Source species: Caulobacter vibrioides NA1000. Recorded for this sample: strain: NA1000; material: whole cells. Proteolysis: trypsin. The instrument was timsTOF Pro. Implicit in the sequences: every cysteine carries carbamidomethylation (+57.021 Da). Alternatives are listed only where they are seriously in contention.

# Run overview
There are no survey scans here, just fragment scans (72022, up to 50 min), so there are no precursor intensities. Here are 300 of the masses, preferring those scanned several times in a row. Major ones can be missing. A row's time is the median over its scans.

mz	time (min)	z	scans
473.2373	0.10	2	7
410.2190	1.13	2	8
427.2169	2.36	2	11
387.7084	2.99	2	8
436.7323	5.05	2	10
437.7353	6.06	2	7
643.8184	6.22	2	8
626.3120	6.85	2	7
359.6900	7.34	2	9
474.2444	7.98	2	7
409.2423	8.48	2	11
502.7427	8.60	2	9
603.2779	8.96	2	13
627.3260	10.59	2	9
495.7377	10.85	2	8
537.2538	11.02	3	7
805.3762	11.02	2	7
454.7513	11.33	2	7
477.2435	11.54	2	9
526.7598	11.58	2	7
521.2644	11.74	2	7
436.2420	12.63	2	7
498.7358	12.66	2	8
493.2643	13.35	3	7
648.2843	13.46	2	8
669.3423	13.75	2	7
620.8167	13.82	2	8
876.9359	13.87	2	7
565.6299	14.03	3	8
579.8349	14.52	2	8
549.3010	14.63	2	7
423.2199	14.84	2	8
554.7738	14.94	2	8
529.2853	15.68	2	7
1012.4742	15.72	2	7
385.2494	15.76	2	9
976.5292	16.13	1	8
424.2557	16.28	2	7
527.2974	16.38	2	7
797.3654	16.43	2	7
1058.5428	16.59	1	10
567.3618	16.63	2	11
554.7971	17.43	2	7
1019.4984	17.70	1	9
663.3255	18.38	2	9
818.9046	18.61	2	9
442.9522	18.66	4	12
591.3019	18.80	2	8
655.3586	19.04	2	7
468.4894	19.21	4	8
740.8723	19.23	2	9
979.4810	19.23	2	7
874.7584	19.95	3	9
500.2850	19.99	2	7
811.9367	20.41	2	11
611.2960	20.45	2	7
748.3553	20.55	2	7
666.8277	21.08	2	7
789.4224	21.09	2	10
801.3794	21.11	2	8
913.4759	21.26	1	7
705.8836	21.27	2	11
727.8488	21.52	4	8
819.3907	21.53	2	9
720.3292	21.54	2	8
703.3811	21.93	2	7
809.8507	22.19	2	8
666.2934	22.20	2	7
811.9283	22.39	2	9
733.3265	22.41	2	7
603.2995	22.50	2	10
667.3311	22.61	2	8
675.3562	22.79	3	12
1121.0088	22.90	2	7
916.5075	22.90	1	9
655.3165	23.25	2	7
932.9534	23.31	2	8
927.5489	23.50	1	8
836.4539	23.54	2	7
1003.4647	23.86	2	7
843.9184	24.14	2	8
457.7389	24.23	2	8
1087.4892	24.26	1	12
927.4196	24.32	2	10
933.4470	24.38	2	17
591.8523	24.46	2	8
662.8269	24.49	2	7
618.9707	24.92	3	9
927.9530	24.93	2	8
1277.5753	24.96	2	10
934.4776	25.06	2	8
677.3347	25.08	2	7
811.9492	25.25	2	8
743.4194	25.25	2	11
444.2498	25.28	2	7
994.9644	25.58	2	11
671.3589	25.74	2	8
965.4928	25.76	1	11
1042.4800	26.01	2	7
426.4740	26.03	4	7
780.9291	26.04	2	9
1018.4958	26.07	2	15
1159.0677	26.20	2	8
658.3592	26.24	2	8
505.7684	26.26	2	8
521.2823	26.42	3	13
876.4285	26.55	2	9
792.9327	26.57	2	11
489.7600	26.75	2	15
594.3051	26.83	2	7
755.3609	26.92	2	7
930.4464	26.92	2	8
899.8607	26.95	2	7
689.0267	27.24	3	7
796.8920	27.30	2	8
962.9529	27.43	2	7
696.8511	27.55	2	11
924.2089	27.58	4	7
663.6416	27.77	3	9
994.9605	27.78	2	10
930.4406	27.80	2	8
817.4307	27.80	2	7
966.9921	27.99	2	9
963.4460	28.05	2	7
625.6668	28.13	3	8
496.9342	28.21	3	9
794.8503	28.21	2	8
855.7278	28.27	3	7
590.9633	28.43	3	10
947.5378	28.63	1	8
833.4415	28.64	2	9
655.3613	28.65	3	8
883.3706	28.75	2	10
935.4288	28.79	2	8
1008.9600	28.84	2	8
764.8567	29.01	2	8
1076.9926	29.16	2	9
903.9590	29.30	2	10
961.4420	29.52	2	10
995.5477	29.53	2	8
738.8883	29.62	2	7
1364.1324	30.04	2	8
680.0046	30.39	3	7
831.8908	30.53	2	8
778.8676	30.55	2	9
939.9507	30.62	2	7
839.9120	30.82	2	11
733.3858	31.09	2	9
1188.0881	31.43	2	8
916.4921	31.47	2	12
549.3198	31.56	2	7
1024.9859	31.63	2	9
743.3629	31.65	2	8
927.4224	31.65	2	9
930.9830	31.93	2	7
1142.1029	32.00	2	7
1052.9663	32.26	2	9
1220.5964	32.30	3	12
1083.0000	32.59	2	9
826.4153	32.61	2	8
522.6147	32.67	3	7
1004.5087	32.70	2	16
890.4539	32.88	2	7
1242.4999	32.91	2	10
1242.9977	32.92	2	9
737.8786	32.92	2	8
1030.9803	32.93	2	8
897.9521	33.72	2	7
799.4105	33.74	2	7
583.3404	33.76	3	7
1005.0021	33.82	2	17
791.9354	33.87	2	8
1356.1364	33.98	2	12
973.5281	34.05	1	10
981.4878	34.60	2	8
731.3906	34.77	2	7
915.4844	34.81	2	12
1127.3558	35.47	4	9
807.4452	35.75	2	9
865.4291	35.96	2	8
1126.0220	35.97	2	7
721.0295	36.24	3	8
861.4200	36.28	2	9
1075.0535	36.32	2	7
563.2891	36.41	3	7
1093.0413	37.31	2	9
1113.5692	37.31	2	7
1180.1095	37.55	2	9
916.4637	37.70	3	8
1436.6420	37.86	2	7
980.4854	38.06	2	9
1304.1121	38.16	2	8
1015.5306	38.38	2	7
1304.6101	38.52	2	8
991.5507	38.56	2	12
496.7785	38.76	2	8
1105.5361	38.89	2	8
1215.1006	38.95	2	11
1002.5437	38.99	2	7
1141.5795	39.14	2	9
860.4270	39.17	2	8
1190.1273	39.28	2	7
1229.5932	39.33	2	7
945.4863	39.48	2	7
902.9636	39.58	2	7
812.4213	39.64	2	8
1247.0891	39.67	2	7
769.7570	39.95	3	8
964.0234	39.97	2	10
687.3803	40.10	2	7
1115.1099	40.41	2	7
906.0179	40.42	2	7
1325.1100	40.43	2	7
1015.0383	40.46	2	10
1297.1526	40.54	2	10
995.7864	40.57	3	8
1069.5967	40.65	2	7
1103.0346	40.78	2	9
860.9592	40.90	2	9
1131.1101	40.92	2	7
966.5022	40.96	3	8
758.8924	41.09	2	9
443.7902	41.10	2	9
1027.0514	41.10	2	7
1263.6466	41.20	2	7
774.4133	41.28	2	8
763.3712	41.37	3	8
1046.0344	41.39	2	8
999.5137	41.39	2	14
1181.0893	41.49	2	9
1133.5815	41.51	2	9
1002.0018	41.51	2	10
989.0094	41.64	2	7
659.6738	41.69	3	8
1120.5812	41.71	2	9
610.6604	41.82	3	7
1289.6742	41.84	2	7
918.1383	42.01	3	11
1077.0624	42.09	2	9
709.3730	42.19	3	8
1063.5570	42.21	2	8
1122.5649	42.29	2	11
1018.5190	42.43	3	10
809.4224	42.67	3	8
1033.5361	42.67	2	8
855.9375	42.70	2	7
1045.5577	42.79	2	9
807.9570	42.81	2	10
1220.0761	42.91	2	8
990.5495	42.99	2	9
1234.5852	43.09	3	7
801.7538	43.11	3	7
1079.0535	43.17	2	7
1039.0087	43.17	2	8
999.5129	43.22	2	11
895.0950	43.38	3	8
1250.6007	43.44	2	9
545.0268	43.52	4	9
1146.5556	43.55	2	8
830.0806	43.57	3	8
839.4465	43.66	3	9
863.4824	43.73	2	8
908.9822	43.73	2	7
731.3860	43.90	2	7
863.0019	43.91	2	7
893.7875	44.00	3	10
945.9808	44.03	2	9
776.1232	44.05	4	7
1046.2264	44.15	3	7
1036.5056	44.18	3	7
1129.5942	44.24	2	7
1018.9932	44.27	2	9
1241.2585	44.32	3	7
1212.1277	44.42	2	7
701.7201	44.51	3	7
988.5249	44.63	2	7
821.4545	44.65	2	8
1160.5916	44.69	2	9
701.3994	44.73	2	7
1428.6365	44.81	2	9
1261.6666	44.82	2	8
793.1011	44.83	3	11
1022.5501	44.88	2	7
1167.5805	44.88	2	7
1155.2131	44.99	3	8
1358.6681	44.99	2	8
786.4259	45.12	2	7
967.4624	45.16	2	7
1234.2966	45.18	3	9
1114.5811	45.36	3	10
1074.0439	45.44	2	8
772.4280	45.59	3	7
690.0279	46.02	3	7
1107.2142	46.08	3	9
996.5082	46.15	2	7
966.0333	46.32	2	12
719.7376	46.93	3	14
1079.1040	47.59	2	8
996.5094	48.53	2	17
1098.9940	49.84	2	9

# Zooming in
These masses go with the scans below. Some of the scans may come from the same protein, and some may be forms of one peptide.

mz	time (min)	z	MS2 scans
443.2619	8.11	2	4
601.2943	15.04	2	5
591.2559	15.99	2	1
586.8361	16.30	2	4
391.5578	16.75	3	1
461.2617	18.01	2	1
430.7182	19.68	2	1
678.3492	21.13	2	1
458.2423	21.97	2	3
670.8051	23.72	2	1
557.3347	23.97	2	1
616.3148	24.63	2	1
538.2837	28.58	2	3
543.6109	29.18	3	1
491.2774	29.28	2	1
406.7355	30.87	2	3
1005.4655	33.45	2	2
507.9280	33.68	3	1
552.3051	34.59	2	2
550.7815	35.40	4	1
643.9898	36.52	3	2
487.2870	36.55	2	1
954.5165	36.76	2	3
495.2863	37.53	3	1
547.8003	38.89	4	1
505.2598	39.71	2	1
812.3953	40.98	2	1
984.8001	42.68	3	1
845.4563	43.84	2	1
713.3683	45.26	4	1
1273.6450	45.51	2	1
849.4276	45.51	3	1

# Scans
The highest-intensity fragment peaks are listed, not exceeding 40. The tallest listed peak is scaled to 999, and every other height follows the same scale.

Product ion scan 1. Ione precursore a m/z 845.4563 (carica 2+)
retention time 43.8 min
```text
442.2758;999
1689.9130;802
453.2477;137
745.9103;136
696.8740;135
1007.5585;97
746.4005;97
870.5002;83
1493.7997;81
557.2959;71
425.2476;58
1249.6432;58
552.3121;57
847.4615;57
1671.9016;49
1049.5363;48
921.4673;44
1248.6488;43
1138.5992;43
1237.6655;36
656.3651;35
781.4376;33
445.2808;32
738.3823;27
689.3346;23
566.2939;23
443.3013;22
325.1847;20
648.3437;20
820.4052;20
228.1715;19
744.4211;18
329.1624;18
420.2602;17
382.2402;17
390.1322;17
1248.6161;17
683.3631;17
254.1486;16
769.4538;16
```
Fragment assignments:
442.28 → y4
557.30 → y5 +D
656.37 → y6 +V
769.45 → y7 +I
870.50 → y8 +T
1007.56 → y9 +H
1138.60 → y10 +M
1237.67 → y11 +V
745.91 → y14(2+) +PGV
781.44 → y15(2+) +A
453.25 → b6
552.31 → b7 +V
683.36 → b8 +M
820.41 → b9 +H
921.47 → b10 +T
1248.65 → b13 +IVD
425.25 → y4-NH3
1689.91 → precursor
254.15 → int. PGV
325.18 → int. APGV
1249.64 → b13 isotope
Leading candidate: AGAPGVVMHTIVDPGLR
Posterior probability: 0.99

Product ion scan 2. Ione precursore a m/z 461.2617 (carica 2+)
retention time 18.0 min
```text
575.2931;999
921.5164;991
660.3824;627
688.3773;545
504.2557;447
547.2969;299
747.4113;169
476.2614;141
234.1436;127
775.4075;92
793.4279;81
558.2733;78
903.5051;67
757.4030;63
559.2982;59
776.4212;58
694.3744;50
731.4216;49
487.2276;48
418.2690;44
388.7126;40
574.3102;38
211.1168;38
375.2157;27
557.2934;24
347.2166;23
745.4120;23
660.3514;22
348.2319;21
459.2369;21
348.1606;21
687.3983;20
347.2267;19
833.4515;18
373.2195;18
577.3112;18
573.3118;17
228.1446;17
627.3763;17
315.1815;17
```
Fragment assignments:
234.14 → y2 +SK
347.23 → y3 +I
418.27 → y4 +A
694.37 → y6 +FE
228.14 → b2 +AR
375.22 → b3 +F
504.26 → b4 +E
575.29 → b5 +A
688.38 → b6 +I
775.41 → b7 +S
833.45 → y7-NH3
211.12 → b2-NH3
487.23 → b4-NH3
757.40 → b7-H2O
347.22 → a3
476.26 → a4
547.30 → a5
660.38 → a6
747.41 → a7
921.52 → precursor
Leading candidate: ARFEAISK
Posterior probability: 0.99

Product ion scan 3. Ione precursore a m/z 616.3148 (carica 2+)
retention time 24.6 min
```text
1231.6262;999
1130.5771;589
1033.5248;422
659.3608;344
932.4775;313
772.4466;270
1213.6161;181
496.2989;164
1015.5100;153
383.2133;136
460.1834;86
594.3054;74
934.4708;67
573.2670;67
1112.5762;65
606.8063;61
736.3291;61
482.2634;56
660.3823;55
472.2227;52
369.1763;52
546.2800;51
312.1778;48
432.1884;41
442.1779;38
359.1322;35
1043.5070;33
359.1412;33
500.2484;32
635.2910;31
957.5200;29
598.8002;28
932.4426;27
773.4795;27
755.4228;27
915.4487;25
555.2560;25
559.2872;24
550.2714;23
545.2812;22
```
Fragment assignments:
312.18 → y2 +HR
383.21 → y3 +A
496.30 → y4 +L
659.36 → y5 +Y
772.45 → y6 +I
932.48 → y7 +C
1033.52 → y8 +T
1130.58 → y9 +P
460.18 → b4
573.27 → b5 +I
736.33 → b6 +Y
755.42 → y6-NH3
915.45 → y7-NH3
1015.51 → y8-H2O
1112.58 → y9-H2O
442.18 → b4-H2O
555.26 → b5-H2O
432.19 → a4
1231.63 → precursor
359.14 → int. PTC
472.22 → int. PTCI
550.27 → int. CIYL
Leading candidate: TPTCIYLAHR
Posterior probability: 0.99

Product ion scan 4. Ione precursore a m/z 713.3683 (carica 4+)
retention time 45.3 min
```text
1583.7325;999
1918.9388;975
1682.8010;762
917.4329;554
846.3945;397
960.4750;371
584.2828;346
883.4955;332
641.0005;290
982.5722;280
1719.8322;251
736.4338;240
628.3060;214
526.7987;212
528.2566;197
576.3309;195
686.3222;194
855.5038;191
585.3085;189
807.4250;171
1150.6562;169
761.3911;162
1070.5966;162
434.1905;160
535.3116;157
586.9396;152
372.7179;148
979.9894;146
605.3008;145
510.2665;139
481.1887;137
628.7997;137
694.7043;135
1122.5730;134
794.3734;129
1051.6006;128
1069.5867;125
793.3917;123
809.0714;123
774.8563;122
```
Fragment assignments:
846.39 → y7
917.43 → y8 +A
584.28 → y10(2+) +LH
1583.73 → y14
1682.80 → y15 +V
736.43 → b7
883.50 → b8 +F
982.57 → b9 +V
535.31 → b10(2+) +S
1051.60 → b10-H2O
1150.66 → b11-H2O
855.50 → a8
Leading candidate: LLTTHGLFVSVVVDDSLHAGDQEIER
Posterior probability: 0.90

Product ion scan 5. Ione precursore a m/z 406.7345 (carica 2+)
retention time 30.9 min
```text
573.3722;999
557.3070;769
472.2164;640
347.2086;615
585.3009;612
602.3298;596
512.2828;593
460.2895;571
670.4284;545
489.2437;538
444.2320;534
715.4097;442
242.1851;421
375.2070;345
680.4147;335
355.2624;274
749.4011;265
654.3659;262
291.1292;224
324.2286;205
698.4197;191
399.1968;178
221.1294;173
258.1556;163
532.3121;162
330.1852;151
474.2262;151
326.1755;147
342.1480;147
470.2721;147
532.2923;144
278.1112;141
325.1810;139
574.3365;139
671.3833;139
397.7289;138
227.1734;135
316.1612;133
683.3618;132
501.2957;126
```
Fragment assignments: none
Leading candidate: unknown

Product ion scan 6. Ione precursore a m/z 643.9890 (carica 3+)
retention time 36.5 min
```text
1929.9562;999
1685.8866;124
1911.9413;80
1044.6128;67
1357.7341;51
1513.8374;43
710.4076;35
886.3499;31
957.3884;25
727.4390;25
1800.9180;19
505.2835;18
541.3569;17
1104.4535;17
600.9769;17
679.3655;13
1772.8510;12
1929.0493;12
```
Fragment assignments:
541.36 → y4
727.44 → y5 +W
1044.61 → y8 +AFV
1357.73 → y11 +PTD
679.37 → y11(2+)
1513.84 → y12 +R
1685.89 → y14 +GD
1800.92 → y15 +D
600.98 → y15(3+)
886.35 → b8
957.39 → b9 +A
1104.45 → b10 +F
710.41 → y5-NH3
1929.96 → precursor
Leading candidate: EDGDRPTDAFVWIRPR
Posterior probability: 0.99

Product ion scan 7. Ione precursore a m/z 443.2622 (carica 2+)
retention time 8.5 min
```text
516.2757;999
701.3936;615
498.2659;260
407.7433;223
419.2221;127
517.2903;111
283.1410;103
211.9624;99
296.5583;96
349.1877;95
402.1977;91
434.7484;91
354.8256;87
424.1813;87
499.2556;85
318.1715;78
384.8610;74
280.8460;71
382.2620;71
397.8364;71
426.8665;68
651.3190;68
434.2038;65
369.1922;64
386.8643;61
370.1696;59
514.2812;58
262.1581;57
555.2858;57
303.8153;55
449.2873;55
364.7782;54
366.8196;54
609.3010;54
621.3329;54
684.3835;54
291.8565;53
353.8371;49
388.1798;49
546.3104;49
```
Fragment assignments:
419.22 → y4
516.28 → y5 +P
701.39 → y7 +GK
407.74 → y8(2+) +L
402.20 → y4-NH3
498.27 → y5-H2O
499.26 → y5-NH3
449.29 → b5-H2O
434.75 → precursor-NH3(2+)
283.14 → int. PAN
370.17 → int. PANS
Leading candidate: ALGKPANSK
Posterior probability: 0.99

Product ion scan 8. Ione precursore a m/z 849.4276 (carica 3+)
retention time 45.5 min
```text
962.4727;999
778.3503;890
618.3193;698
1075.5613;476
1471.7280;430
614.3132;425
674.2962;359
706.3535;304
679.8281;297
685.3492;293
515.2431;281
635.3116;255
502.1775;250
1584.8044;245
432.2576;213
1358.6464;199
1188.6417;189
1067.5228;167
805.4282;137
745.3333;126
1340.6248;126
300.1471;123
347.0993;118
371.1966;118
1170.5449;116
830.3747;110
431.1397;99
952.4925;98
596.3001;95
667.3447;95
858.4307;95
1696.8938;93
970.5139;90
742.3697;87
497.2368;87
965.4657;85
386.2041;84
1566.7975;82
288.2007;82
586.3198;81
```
Fragment assignments:
288.20 → y2 +IR
432.26 → y4 +GS
618.32 → y6 +GE
778.35 → y7 +C
962.47 → y9 +IA
1075.56 → y10 +L
1188.64 → y11 +L
371.20 → b4
515.24 → b6 +SG
614.31 → b7 +V
685.35 → b8 +A
742.37 → b9 +G
1358.65 → b15
1471.73 → b16 +L
1584.80 → b17 +L
586.32 → y11-NH3(2+)
497.24 → b6-H2O
596.30 → b7-H2O
667.34 → b8-H2O
1340.62 → b15-H2O
1566.80 → b17-H2O
347.10 → int. CGE
Leading candidate: VEAASGVAGTTLDDALLIACGEGSIR
Posterior probability: 0.90

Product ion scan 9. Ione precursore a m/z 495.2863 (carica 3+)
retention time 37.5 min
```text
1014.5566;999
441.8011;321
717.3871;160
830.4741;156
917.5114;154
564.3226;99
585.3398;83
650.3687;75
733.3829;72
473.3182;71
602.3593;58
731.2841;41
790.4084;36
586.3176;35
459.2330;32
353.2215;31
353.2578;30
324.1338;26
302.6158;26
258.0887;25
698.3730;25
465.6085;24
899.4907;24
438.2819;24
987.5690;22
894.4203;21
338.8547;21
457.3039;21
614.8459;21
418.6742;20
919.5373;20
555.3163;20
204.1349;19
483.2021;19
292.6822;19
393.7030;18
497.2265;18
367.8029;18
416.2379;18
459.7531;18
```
Fragment assignments:
204.13 → y2 +GK
473.32 → y4 +LR
602.36 → y5 +E
717.39 → y6 +D
830.47 → y7 +L
917.51 → y8 +S
1014.56 → y9 +P
564.32 → y10(2+) +L
614.85 → y11(2+) +T
650.37 → y12(2+) +A
585.34 → y5-NH3
292.68 → y5-H2O(2+)
899.49 → y8-H2O
555.32 → y10-H2O(2+)
Leading candidate: ALATLPSLDELRGK
Posterior probability: 0.99

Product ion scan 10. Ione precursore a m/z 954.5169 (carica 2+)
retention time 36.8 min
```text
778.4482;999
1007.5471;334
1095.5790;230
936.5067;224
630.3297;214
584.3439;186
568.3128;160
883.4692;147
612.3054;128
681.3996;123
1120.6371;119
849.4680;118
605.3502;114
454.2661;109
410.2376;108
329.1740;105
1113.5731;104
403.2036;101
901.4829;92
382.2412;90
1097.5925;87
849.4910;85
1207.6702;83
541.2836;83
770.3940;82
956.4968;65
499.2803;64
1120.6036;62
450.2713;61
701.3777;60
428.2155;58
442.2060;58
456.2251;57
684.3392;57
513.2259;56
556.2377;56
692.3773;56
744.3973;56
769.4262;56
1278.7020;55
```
Fragment assignments:
584.34 → y6
681.40 → y7 +P
778.45 → y8 +P
849.49 → y9 +A
936.51 → y10 +S
1007.55 → y11 +A
1120.64 → y12 +L
1207.67 → y13 +S
1278.70 → y14 +A
499.28 → b5
630.33 → b6 +M
701.38 → b7 +A
901.48 → b9 +SL
410.24 → b4-H2O
612.31 → b6-H2O
684.34 → b7-NH3
770.39 → b8-H2O
883.47 → b9-H2O
1113.57 → b12-NH3
403.20 → int. TVAM
Leading candidate: LNTVAMASLASAPPPPSGVK
Posterior probability: 0.99

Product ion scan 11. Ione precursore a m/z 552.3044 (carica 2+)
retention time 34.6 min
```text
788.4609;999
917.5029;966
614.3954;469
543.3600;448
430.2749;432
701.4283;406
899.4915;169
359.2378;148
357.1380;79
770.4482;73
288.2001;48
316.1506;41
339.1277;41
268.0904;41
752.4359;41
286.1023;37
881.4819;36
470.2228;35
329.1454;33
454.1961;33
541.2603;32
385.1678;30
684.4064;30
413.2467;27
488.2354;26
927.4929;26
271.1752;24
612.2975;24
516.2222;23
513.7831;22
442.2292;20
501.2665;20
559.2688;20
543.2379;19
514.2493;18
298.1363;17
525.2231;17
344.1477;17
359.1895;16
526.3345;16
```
Fragment assignments:
288.20 → y2 +LR
359.24 → y3 +A
430.27 → y4 +A
543.36 → y5 +L
614.40 → y6 +A
701.43 → y7 +S
788.46 → y8 +S
917.50 → y9 +E
316.15 → b3 +SVE
271.18 → y2-NH3
413.25 → y4-NH3
526.33 → y5-NH3
684.41 → y7-NH3
770.45 → y8-H2O
899.49 → y9-H2O
298.14 → b3-H2O
385.17 → b4-H2O
543.24 → b6-H2O
359.19 → int. SSAL
Leading candidate: SVESSALAALR
Posterior probability: 0.99

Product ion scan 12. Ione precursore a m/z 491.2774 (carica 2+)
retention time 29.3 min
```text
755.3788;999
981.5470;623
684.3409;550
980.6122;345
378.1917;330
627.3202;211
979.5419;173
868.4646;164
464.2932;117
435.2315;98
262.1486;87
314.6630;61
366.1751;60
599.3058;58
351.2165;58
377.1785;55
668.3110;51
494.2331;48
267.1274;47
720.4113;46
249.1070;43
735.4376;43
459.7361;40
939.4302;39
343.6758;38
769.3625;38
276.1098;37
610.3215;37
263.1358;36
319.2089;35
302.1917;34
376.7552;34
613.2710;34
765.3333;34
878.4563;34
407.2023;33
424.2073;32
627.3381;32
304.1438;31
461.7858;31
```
Fragment assignments:
262.15 → y2 +SR
377.18 → y3 +D
627.32 → y5 +HI
684.34 → y6 +G
755.38 → y7 +A
378.19 → y7(2+)
868.46 → y8 +I
720.41 → b7
981.55 → precursor
366.18 → int. HID
Leading candidate: IIAGHIDSR
Posterior probability: 0.70
Competing matches: LIAGHIDSR [0.30]

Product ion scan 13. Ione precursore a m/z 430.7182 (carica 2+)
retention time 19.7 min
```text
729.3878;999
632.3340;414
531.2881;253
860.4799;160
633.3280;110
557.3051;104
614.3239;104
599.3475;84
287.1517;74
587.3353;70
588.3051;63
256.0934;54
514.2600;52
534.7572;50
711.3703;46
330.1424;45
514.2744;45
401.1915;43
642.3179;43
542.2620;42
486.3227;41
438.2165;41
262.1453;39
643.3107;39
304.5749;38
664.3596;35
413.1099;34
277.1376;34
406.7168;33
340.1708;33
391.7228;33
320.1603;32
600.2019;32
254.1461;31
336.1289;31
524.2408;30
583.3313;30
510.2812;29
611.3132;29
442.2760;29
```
Fragment assignments:
531.29 → y4
632.33 → y5 +T
729.39 → y6 +P
330.14 → b3 +MPT
514.26 → y4-NH3
614.32 → y5-H2O
711.37 → y6-H2O
Leading candidate: MPTNELR
Posterior probability: 0.95

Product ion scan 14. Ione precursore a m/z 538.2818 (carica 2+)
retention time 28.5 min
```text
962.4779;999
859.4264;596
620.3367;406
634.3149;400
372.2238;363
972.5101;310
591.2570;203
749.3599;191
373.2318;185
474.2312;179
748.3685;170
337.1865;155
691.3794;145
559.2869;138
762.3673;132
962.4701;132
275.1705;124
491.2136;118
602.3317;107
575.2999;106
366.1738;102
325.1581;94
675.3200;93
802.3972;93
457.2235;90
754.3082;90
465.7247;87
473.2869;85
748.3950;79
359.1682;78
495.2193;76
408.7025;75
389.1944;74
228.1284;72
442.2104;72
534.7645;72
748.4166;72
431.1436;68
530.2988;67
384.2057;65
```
Fragment assignments:
275.17 → y2 +QK
372.22 → y3 +P
620.34 → y5 +FT
691.38 → y6 +A
748.40 → y7 +G
962.48 → y9 +MT[Dehydrated]
602.33 → y5-H2O
337.19 → y6-H2O(2+)
359.17 → int. T[Dehydrated]GAF
474.23 → int. FTPQ
Leading candidate: LMT[Dehydrated]GAFTPQK
Posterior probability: 0.90

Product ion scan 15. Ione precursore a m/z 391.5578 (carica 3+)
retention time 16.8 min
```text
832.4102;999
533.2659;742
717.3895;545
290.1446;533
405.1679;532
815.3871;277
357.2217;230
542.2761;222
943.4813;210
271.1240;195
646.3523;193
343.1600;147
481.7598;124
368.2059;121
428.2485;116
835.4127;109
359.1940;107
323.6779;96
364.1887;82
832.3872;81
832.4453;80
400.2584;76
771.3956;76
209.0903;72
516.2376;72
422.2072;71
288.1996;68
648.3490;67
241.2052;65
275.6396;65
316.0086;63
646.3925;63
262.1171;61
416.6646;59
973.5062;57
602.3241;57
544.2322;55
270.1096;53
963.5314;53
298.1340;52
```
Fragment assignments:
290.14 → y2 +DR
405.17 → y3 +D
533.27 → y4 +K
646.35 → y5 +L
323.68 → y5(2+)
717.39 → y6 +A
359.19 → y6(2+)
832.41 → y7 +D
516.24 → y4-NH3
815.39 → y7-NH3
943.48 → y8-NH3
428.25 → int. LKDA
Leading candidate: VLKDALKDDR
Posterior probability: 0.99

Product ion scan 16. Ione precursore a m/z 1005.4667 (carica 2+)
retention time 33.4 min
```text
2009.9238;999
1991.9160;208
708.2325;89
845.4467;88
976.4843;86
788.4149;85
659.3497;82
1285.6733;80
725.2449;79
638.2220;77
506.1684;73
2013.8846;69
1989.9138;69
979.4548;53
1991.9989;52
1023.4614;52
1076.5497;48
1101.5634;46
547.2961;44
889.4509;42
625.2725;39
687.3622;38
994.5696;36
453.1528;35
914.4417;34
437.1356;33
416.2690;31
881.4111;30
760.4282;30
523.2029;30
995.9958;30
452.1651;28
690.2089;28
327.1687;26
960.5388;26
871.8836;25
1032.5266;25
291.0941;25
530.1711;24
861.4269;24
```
Fragment assignments:
416.27 → y4
659.35 → y6 +QD
845.45 → y8 +SV
1285.67 → y12
861.43 → y16(2+)
452.17 → b3 +QCY
523.20 → b4 +A
638.22 → b5 +D
725.24 → b6 +S
506.17 → b4-NH3
708.23 → b6-NH3
2009.92 → precursor
Leading candidate: QCYADSPETLSVQDGALR
Posterior probability: 0.90

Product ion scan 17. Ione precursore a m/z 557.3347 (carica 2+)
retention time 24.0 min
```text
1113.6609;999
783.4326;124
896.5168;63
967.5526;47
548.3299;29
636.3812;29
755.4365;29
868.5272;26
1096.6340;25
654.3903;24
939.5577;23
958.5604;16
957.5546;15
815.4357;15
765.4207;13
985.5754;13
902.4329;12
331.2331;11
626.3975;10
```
Fragment assignments:
331.23 → y3 +LAK
957.55 → y9
654.39 → b6
783.43 → b7 +E
896.52 → b8 +L
967.55 → b9 +A
636.38 → b6-H2O
765.42 → b7-H2O
626.40 → a6
755.44 → a7
868.53 → a8
939.56 → a9
548.33 → precursor-H2O(2+)
1113.66 → precursor
958.56 → y9 isotope
Leading candidate: RPVLSTELAK
Posterior probability: 0.99

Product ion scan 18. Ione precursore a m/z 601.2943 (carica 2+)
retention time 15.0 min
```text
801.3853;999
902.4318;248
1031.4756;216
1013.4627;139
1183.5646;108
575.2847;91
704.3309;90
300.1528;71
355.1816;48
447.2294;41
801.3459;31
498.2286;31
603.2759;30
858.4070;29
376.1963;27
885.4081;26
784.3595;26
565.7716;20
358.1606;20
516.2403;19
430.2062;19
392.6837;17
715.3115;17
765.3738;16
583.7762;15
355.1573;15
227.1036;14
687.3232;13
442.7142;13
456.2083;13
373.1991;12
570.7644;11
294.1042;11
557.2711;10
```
Fragment assignments:
376.20 → y3 +NSR
447.23 → y4 +A
575.28 → y5 +Q
704.33 → y6 +E
801.39 → y7 +P
902.43 → y8 +T
1031.48 → y9 +E
516.24 → y9(2+)
565.77 → y10(2+) +V
300.15 → b3 +AVE
430.21 → y4-NH3
557.27 → y5-H2O
784.36 → y7-NH3
392.68 → y7-NH3(2+)
885.41 → y8-NH3
442.71 → y8-H2O(2+)
1013.46 → y9-H2O
227.10 → int. PE
456.21 → int. TPEQ
Leading candidate: AVETPEQANSR
Posterior probability: 0.99

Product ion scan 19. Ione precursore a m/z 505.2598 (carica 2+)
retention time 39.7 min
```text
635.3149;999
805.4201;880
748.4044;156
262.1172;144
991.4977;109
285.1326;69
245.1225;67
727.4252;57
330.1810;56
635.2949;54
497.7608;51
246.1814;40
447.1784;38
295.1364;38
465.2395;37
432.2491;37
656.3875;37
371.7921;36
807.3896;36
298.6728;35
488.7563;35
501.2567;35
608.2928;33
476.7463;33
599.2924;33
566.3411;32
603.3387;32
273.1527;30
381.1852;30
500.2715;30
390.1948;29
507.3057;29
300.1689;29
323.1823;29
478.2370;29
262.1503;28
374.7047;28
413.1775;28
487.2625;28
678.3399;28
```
Fragment assignments:
262.15 → y2 +SR
635.31 → y5 +MEI
748.40 → y6 +L
374.70 → y6(2+)
805.42 → y7 +G
476.75 → y8(2+) +F
262.12 → b3 +GFG
635.29 → b6 +LME
245.12 → y2-NH3
Leading candidate: GFGLMEISR
Posterior probability: 0.99

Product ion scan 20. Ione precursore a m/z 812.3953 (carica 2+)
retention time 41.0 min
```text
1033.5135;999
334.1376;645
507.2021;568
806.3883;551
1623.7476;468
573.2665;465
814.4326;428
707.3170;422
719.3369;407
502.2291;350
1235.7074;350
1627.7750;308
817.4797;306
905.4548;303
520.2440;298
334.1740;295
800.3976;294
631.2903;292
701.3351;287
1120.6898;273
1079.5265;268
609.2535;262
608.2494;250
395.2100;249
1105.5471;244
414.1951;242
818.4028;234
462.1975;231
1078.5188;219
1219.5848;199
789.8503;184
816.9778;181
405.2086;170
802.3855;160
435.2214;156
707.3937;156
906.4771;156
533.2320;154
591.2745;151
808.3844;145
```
Fragment assignments:
507.20 → y4
608.25 → y5 +T
707.32 → y6 +V
806.39 → y7 +V
905.45 → y8 +V
1033.51 → y10 +GA
1219.58 → y12 +DA
334.17 → b3 +SVF
405.21 → b4 +A
520.24 → b5 +D
591.27 → b6 +A
719.34 → b8 +GA
818.40 → b9 +V
502.23 → b5-H2O
573.27 → b6-H2O
800.40 → b9-H2O
334.14 → int. FAD
Leading candidate: SVFADAGAVVVTHYMG
Posterior probability: 0.99

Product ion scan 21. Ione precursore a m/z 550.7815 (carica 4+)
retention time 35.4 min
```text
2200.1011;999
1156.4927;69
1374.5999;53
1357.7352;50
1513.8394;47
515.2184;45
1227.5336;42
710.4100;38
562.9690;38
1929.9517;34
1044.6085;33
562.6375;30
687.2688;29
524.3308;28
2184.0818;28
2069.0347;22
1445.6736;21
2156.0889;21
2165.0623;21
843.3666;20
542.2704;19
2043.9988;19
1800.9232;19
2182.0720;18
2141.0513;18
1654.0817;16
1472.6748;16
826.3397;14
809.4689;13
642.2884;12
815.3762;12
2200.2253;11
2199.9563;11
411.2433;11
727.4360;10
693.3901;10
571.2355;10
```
Relative to scan 6, this peptide measures about 270.15 Da heavier. Shared peaks include scan 6's y5, y8, y11, y12 and y15. Moved by the same mass: scan 6's b8 to 1156.49 (b11 here), b9 to 1227.53 (b12 here), b10 to 1374.60 (b13 here).
Fragment assignments:
727.44 → y5
1044.61 → y8 +AFV
1357.74 → y11 +PTD
1513.84 → y12 +R
562.64 → y14(3+) +GD
1800.92 → y15 +D
1929.95 → y16 +E
515.22 → b5
687.27 → b7 +GD
843.37 → b8 +R
1156.49 → b11 +PTD
1227.53 → b12 +A
1374.60 → b13 +F
411.24 → y3-NH3
524.33 → y4-NH3
710.41 → y5-NH3
809.47 → y6-NH3
2069.03 → y17-NH3
826.34 → b8-NH3
815.38 → a8
2200.10 → precursor
562.97 → y14(3+) isotope
Leading candidate: GGREDGDRPTDAFVWIRPR
Posterior probability: 0.99

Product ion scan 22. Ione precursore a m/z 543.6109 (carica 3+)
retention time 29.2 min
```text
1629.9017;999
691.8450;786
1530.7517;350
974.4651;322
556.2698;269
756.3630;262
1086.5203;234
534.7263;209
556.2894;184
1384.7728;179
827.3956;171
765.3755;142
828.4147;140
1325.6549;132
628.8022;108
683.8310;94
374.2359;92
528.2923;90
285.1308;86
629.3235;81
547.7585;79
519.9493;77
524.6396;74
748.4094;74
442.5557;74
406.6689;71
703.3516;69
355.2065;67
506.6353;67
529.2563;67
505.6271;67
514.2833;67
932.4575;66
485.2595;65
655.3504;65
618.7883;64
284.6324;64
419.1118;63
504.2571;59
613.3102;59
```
Fragment assignments:
355.21 → y3 +AHK
756.36 → y8
827.40 → y9 +A
974.47 → y10 +F
556.27 → y11(2+) +H
1325.65 → y13 +TI
442.56 → y13(3+)
691.85 → y14(2+) +G
765.38 → y15(2+) +F
655.35 → b6
547.76 → y11-NH3(2+)
628.80 → b13-H2O(2+)
Leading candidate: VFGTIHFAGDATGAHK
Posterior probability: 0.99

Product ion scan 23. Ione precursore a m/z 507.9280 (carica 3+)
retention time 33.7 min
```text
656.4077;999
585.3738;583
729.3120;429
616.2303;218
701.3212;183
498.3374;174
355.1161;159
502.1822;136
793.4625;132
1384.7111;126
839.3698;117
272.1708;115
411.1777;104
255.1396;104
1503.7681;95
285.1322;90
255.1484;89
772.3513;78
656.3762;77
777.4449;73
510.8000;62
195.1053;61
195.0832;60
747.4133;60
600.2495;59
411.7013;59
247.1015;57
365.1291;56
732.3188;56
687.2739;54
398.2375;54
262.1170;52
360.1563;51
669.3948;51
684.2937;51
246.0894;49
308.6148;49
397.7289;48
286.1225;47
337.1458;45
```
Fragment assignments:
272.17 → y2 +PR
498.34 → y4 +LL
585.37 → y5 +S
656.41 → y6 +A
793.46 → y7 +H
510.80 → y9(2+) +NL
1384.71 → y12 +GCF
355.12 → b3 +HGC
502.18 → b4 +F
616.23 → b5 +N
308.61 → b5(2+)
729.31 → b6 +L
255.15 → y2-NH3
701.32 → a6
262.12 → int. FN
365.13 → int. GCF
Leading candidate: HGCFNLHASLLPR
Posterior probability: 0.99

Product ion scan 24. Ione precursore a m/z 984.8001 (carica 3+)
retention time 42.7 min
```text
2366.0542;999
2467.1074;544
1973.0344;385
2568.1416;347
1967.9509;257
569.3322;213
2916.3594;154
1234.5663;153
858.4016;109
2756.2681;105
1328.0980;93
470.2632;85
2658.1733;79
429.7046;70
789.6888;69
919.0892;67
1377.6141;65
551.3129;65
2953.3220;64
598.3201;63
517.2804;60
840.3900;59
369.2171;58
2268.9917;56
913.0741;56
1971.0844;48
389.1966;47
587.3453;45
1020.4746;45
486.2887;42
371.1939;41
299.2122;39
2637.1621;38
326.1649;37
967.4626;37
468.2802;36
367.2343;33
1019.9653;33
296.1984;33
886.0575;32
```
Fragment assignments:
517.28 → y4
858.40 → y7 +PED
429.70 → y7(2+)
1019.97 → y19(2+)
2268.99 → y21 +DD
2366.05 → y22 +P
2467.11 → y23 +T
2568.14 → y24 +T
1328.10 → y25(2+) +S
1377.61 → y26(2+) +V
486.29 → b5
587.35 → b6 +T
840.39 → y7-H2O
2637.16 → y25-H2O
367.23 → b4-H2O
468.28 → b5-H2O
569.33 → b6-H2O
967.46 → b10-H2O
1020.47 → y19(2+) isotope
Leading candidate: VVVSTTPDDAFEAVFTATAGDPEDGRER
Posterior probability: 0.90

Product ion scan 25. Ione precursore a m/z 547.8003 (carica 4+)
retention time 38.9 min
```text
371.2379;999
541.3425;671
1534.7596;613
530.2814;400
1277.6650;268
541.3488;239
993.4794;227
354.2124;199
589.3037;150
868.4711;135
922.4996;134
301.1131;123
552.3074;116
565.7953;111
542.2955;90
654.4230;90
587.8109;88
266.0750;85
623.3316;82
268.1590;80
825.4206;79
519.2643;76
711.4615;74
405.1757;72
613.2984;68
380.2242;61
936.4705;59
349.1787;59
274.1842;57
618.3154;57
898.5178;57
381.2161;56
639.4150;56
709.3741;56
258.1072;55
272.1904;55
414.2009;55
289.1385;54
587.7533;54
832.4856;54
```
Fragment assignments:
274.18 → y2 +VR
371.24 → y3 +P
541.35 → y5 +GL
654.42 → y6 +L
711.46 → y7 +G
301.11 → b3 +GQD
414.20 → b4 +L
542.30 → b5 +K
922.50 → b9
530.28 → b10(2+) +H
565.80 → b11(2+) +A
1277.67 → b12 +F
1534.76 → b15 +AEG
354.21 → y3-NH3
258.11 → int. AEG
405.18 → int. FAEG
589.30 → int. PSPVHA
623.33 → int. PVHAFA
Leading candidate: GQDLKPSPVHAFAEGLGLPVR
Posterior probability: 0.99

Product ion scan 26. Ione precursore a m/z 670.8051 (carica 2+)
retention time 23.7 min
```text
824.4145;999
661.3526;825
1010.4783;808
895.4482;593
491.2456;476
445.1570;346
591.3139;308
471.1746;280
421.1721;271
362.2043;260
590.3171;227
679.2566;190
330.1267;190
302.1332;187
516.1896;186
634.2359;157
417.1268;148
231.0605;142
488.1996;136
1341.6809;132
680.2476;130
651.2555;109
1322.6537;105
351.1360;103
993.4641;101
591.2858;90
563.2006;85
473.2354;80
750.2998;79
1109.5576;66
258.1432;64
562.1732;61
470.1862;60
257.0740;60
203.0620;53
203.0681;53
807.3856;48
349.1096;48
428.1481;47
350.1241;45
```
Fragment assignments:
362.20 → y3 +SQK
491.25 → y4 +E
590.32 → y5 +V
661.35 → y6 +A
824.41 → y7 +Y
895.45 → y8 +A
1010.48 → y9 +D
1109.56 → y10 +V
231.06 → b2 +DD
330.13 → b3 +V
445.16 → b4 +D
516.19 → b5 +A
679.26 → b6 +Y
750.30 → b7 +A
258.14 → y2-NH3
473.24 → y4-H2O
807.39 → y7-NH3
993.46 → y9-NH3
203.07 → a2
302.13 → a3
488.20 → a5
421.17 → int. DAYA
Leading candidate: DDVDAYAVESQK with an M+1 precursor
Posterior probability: 0.90

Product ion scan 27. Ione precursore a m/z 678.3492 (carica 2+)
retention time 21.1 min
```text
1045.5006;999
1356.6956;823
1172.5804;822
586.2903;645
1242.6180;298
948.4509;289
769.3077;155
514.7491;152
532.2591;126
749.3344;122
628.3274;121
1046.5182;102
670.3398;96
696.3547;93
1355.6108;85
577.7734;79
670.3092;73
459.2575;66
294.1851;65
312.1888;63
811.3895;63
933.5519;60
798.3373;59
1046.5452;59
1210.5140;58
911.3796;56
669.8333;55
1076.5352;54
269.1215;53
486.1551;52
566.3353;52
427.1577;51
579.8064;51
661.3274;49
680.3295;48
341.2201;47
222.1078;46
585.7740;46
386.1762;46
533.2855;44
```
Fragment assignments: none
Leading candidate: none found

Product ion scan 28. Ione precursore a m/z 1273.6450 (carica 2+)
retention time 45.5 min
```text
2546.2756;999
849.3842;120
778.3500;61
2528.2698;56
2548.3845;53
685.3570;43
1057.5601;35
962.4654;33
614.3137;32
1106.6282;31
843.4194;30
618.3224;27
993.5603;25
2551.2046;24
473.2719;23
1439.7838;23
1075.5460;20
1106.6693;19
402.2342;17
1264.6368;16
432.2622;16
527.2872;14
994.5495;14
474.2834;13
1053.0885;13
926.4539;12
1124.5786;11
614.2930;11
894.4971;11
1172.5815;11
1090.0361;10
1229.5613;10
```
Same neutral mass as scan 8, in a different charge state and at about the same time. Shared peaks include that scan's b7, b8, y4, y6, y7, y9 and y10.
Fragment assignments:
432.26 → y4
618.32 → y6 +GE
778.35 → y7 +C
849.38 → y8 +A
962.47 → y9 +I
1075.55 → y10 +L
614.31 → b7
685.36 → b8 +A
843.42 → b10 +GT
1057.56 → b12 +TL
1172.58 → b13 +D
926.45 → b11-H2O
1264.64 → precursor-H2O(2+)
2546.28 → precursor
Leading candidate: VEAASGVAGTTLDDALLIACGEGSIR
Posterior probability: 0.90
Likely also present: AVAAEPIEIVLPVSTDAPTVVAPSAK/2 at m/z 1273.21, with y4 402.23, y5 473.27, b9 894.50, b10 993.56

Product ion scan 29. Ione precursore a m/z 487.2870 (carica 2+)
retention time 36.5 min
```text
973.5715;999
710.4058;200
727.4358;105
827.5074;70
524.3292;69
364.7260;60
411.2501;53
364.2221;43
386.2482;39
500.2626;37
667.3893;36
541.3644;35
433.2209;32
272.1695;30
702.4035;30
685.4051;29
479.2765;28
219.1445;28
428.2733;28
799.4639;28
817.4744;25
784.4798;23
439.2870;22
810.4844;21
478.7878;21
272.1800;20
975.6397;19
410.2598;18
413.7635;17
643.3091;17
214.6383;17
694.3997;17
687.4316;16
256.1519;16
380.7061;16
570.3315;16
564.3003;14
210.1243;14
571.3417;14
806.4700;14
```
Fragment assignments:
272.17 → y2 +PR
428.27 → y3 +R
541.36 → y4 +I
727.44 → y5 +W
364.22 → y5(2+)
413.76 → y6(2+) +V
433.22 → b3 +FVW
702.40 → b5 +IR
799.46 → b6 +P
410.26 → y3-H2O
411.25 → y3-NH3
524.33 → y4-NH3
710.41 → y5-NH3
973.57 → precursor
Leading candidate: FVWIRPR
Posterior probability: 0.99

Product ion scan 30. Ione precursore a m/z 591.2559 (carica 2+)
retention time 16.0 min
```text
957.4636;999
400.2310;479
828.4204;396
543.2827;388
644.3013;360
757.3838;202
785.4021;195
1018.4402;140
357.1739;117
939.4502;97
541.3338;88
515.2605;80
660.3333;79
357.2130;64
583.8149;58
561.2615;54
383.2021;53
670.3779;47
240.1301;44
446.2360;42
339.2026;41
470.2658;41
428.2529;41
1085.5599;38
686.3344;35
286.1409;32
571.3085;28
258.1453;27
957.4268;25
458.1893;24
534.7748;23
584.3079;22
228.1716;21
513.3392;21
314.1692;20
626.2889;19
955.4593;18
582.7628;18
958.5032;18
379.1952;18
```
Fragment assignments:
446.24 → y4
561.26 → y5 +D
660.33 → y6 +V
1018.44 → y10
Leading candidate: YN[Deamidated]GGEVDSPSR
Posterior probability: 0.75

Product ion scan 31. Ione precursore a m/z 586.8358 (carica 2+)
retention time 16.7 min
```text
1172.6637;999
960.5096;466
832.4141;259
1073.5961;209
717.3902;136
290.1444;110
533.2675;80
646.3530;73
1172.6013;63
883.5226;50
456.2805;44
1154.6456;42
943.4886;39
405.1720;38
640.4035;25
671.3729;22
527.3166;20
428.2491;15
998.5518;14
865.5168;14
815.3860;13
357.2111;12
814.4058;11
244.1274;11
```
The same neutral mass as scan 15, in a different charge state and at about the same time. The peaks in common include that scan's y2, y3, y4, y5, y6 and y7.
Fragment assignments:
290.14 → y2 +DR
405.17 → y3 +D
533.27 → y4 +K
646.35 → y5 +L
717.39 → y6 +A
832.41 → y7 +D
960.51 → y8 +K
1073.60 → y9 +L
456.28 → b4
527.32 → b5 +A
640.40 → b6 +L
883.52 → b8 +KD
998.55 → b9 +D
814.41 → y7-H2O
815.39 → y7-NH3
943.49 → y8-NH3
865.52 → b8-H2O
1172.66 → precursor
244.13 → int. KD
357.21 → int. LKD
428.25 → int. LKDA
Leading candidate: VLKDALKDDR
Posterior probability: 0.99

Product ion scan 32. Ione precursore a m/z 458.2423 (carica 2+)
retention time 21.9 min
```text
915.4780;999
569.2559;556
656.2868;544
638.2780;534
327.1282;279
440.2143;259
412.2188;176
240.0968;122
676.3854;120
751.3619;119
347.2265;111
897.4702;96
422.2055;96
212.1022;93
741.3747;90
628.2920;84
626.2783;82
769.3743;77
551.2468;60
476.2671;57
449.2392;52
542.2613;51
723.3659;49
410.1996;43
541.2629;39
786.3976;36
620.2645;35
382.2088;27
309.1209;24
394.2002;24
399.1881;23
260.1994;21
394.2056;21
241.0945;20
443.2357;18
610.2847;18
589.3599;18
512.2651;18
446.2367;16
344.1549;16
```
Fragment assignments:
260.20 → y2 +LK
347.23 → y3 +S
476.27 → y4 +E
589.36 → y5 +I
676.39 → y6 +S
394.21 → y7(2+) +E[Dehydrated]
240.10 → b2 +QE[Dehydrated]
327.13 → b3 +S
440.21 → b4 +I
569.26 → b5 +E
656.29 → b6 +S
769.37 → b7 +L
309.12 → b3-H2O
422.21 → b4-H2O
551.25 → b5-H2O
638.28 → b6-H2O
751.36 → b7-H2O
212.10 → a2
412.22 → a4
541.26 → a5
628.29 → a6
741.37 → a7
449.24 → precursor-H2O(2+)
915.48 → precursor
Leading candidate: QE[Dehydrated]SIESLK
Posterior probability: 0.85

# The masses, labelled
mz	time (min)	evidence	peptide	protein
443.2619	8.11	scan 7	ALGKPANSK	Uncharacterized protein (A0A0H3C6P2)
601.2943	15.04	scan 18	AVETPEQANSR	M28 Zn-Peptidase (A0A0H3C4Z2)
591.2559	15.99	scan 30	YN[Deamidated]GGEVDSPSR (uncertain)	M28 Zn-Peptidase (A0A0H3C4Z2), if the peptide is right
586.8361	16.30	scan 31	VLKDALKDDR	rne
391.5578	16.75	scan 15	VLKDALKDDR	rne
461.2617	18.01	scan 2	ARFEAISK	M28 Zn-Peptidase (A0A0H3C4Z2)
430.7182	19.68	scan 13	MPTNELR	cpaG
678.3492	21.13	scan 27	unlabelled	-
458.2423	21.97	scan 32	QE[Dehydrated]SIESLK	rplJ
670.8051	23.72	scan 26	DDVDAYAVESQK with an M+1 precursor	3-ketoacyl-CoA thiolase (A0A0H3C565)
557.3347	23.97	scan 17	RPVLSTELAK	CC_1326
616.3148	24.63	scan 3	TPTCIYLAHR	CC_0001
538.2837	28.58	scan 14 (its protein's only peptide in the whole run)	LMT[Dehydrated]GAFTPQK	coxC (rests on one peptide)
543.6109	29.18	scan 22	VFGTIHFAGDATGAHK	Glucan endo-1,3-beta-glucosidase (A0A0H3C3G8)
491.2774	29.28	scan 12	IIAGHIDSR (I or L uncertain)	M28 Zn-Peptidase (A0A0H3C4Z2)
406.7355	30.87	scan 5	unlabelled	-
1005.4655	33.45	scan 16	QCYADSPETLSVQDGALR	Glucan endo-1,3-beta-glucosidase (A0A0H3C3G8)
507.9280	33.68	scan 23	HGCFNLHASLLPR	fmt
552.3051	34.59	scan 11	SVESSALAALR	rne
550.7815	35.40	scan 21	GGREDGDRPTDAFVWIRPR	rne
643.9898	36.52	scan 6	EDGDRPTDAFVWIRPR	rne
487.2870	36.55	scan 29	FVWIRPR	rne
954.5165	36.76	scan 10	LNTVAMASLASAPPPPSGVK	M28 Zn-Peptidase (A0A0H3C4Z2)
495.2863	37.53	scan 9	ALATLPSLDELRGK	rplJ
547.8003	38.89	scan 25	GQDLKPSPVHAFAEGLGLPVR	fmt
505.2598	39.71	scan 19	GFGLMEISR	rne
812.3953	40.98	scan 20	SVFADAGAVVVTHYMG	rplJ
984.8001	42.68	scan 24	VVVSTTPDDAFEAVFTATAGDPEDGRER	Acetyltransferase (A0A0H3CA20)
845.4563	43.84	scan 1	AGAPGVVMHTIVDPGLR	CC_0001
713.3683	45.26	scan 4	LLTTHGLFVSVVVDDSLHAGDQEIER	rne
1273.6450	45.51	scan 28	VEAASGVAGTTLDDALLIACGEGSIR	fmt
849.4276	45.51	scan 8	VEAASGVAGTTLDDALLIACGEGSIR	fmt

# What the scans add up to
- Scans 1 and 3: 2 peptides of Putative pyruvate, phosphate dikinase regulatory protein (CC_0001, Q9AC59). These scans cover residues 95-111 and 196-205 of its 315 residues.
- Scans 2, 10, 12 and 18: 4 peptides of M28 Zn-Peptidase (CCNA_00933, A0A0H3C4Z2). These scans cover residues 85-92, 136-144, 246-256 and 355-374 of its 468 residues. Scan 30 may belong here too.
- Scans 4, 6, 11, 15, 19, 21, 29 and 31: 7 peptides of Ribonuclease E (rne, A0A0H3CAR6). These scans cover residues 419-428, 438-446, 472-482, 518-543 and 673-691 of its 898 residues.
- Scans 8, 23, 25 and 28: 3 peptides of Methionyl-tRNA formyltransferase (fmt, B8GYF1). These scans cover residues 40-60, 101-113 and 253-278 of its 308 residues.
- Scans 9, 20 and 32: 3 peptides of Large ribosomal subunit protein uL10 (rplJ, B8GZW1). These scans cover residues 7-30 and 123-136 of its 172 residues.
- Scans 16 and 22: 2 peptides of Glucan endo-1,3-beta-glucosidase (CCNA_00384, A0A0H3C3G8). These scans cover residues 59-76 and 182-197 of its 301 residues.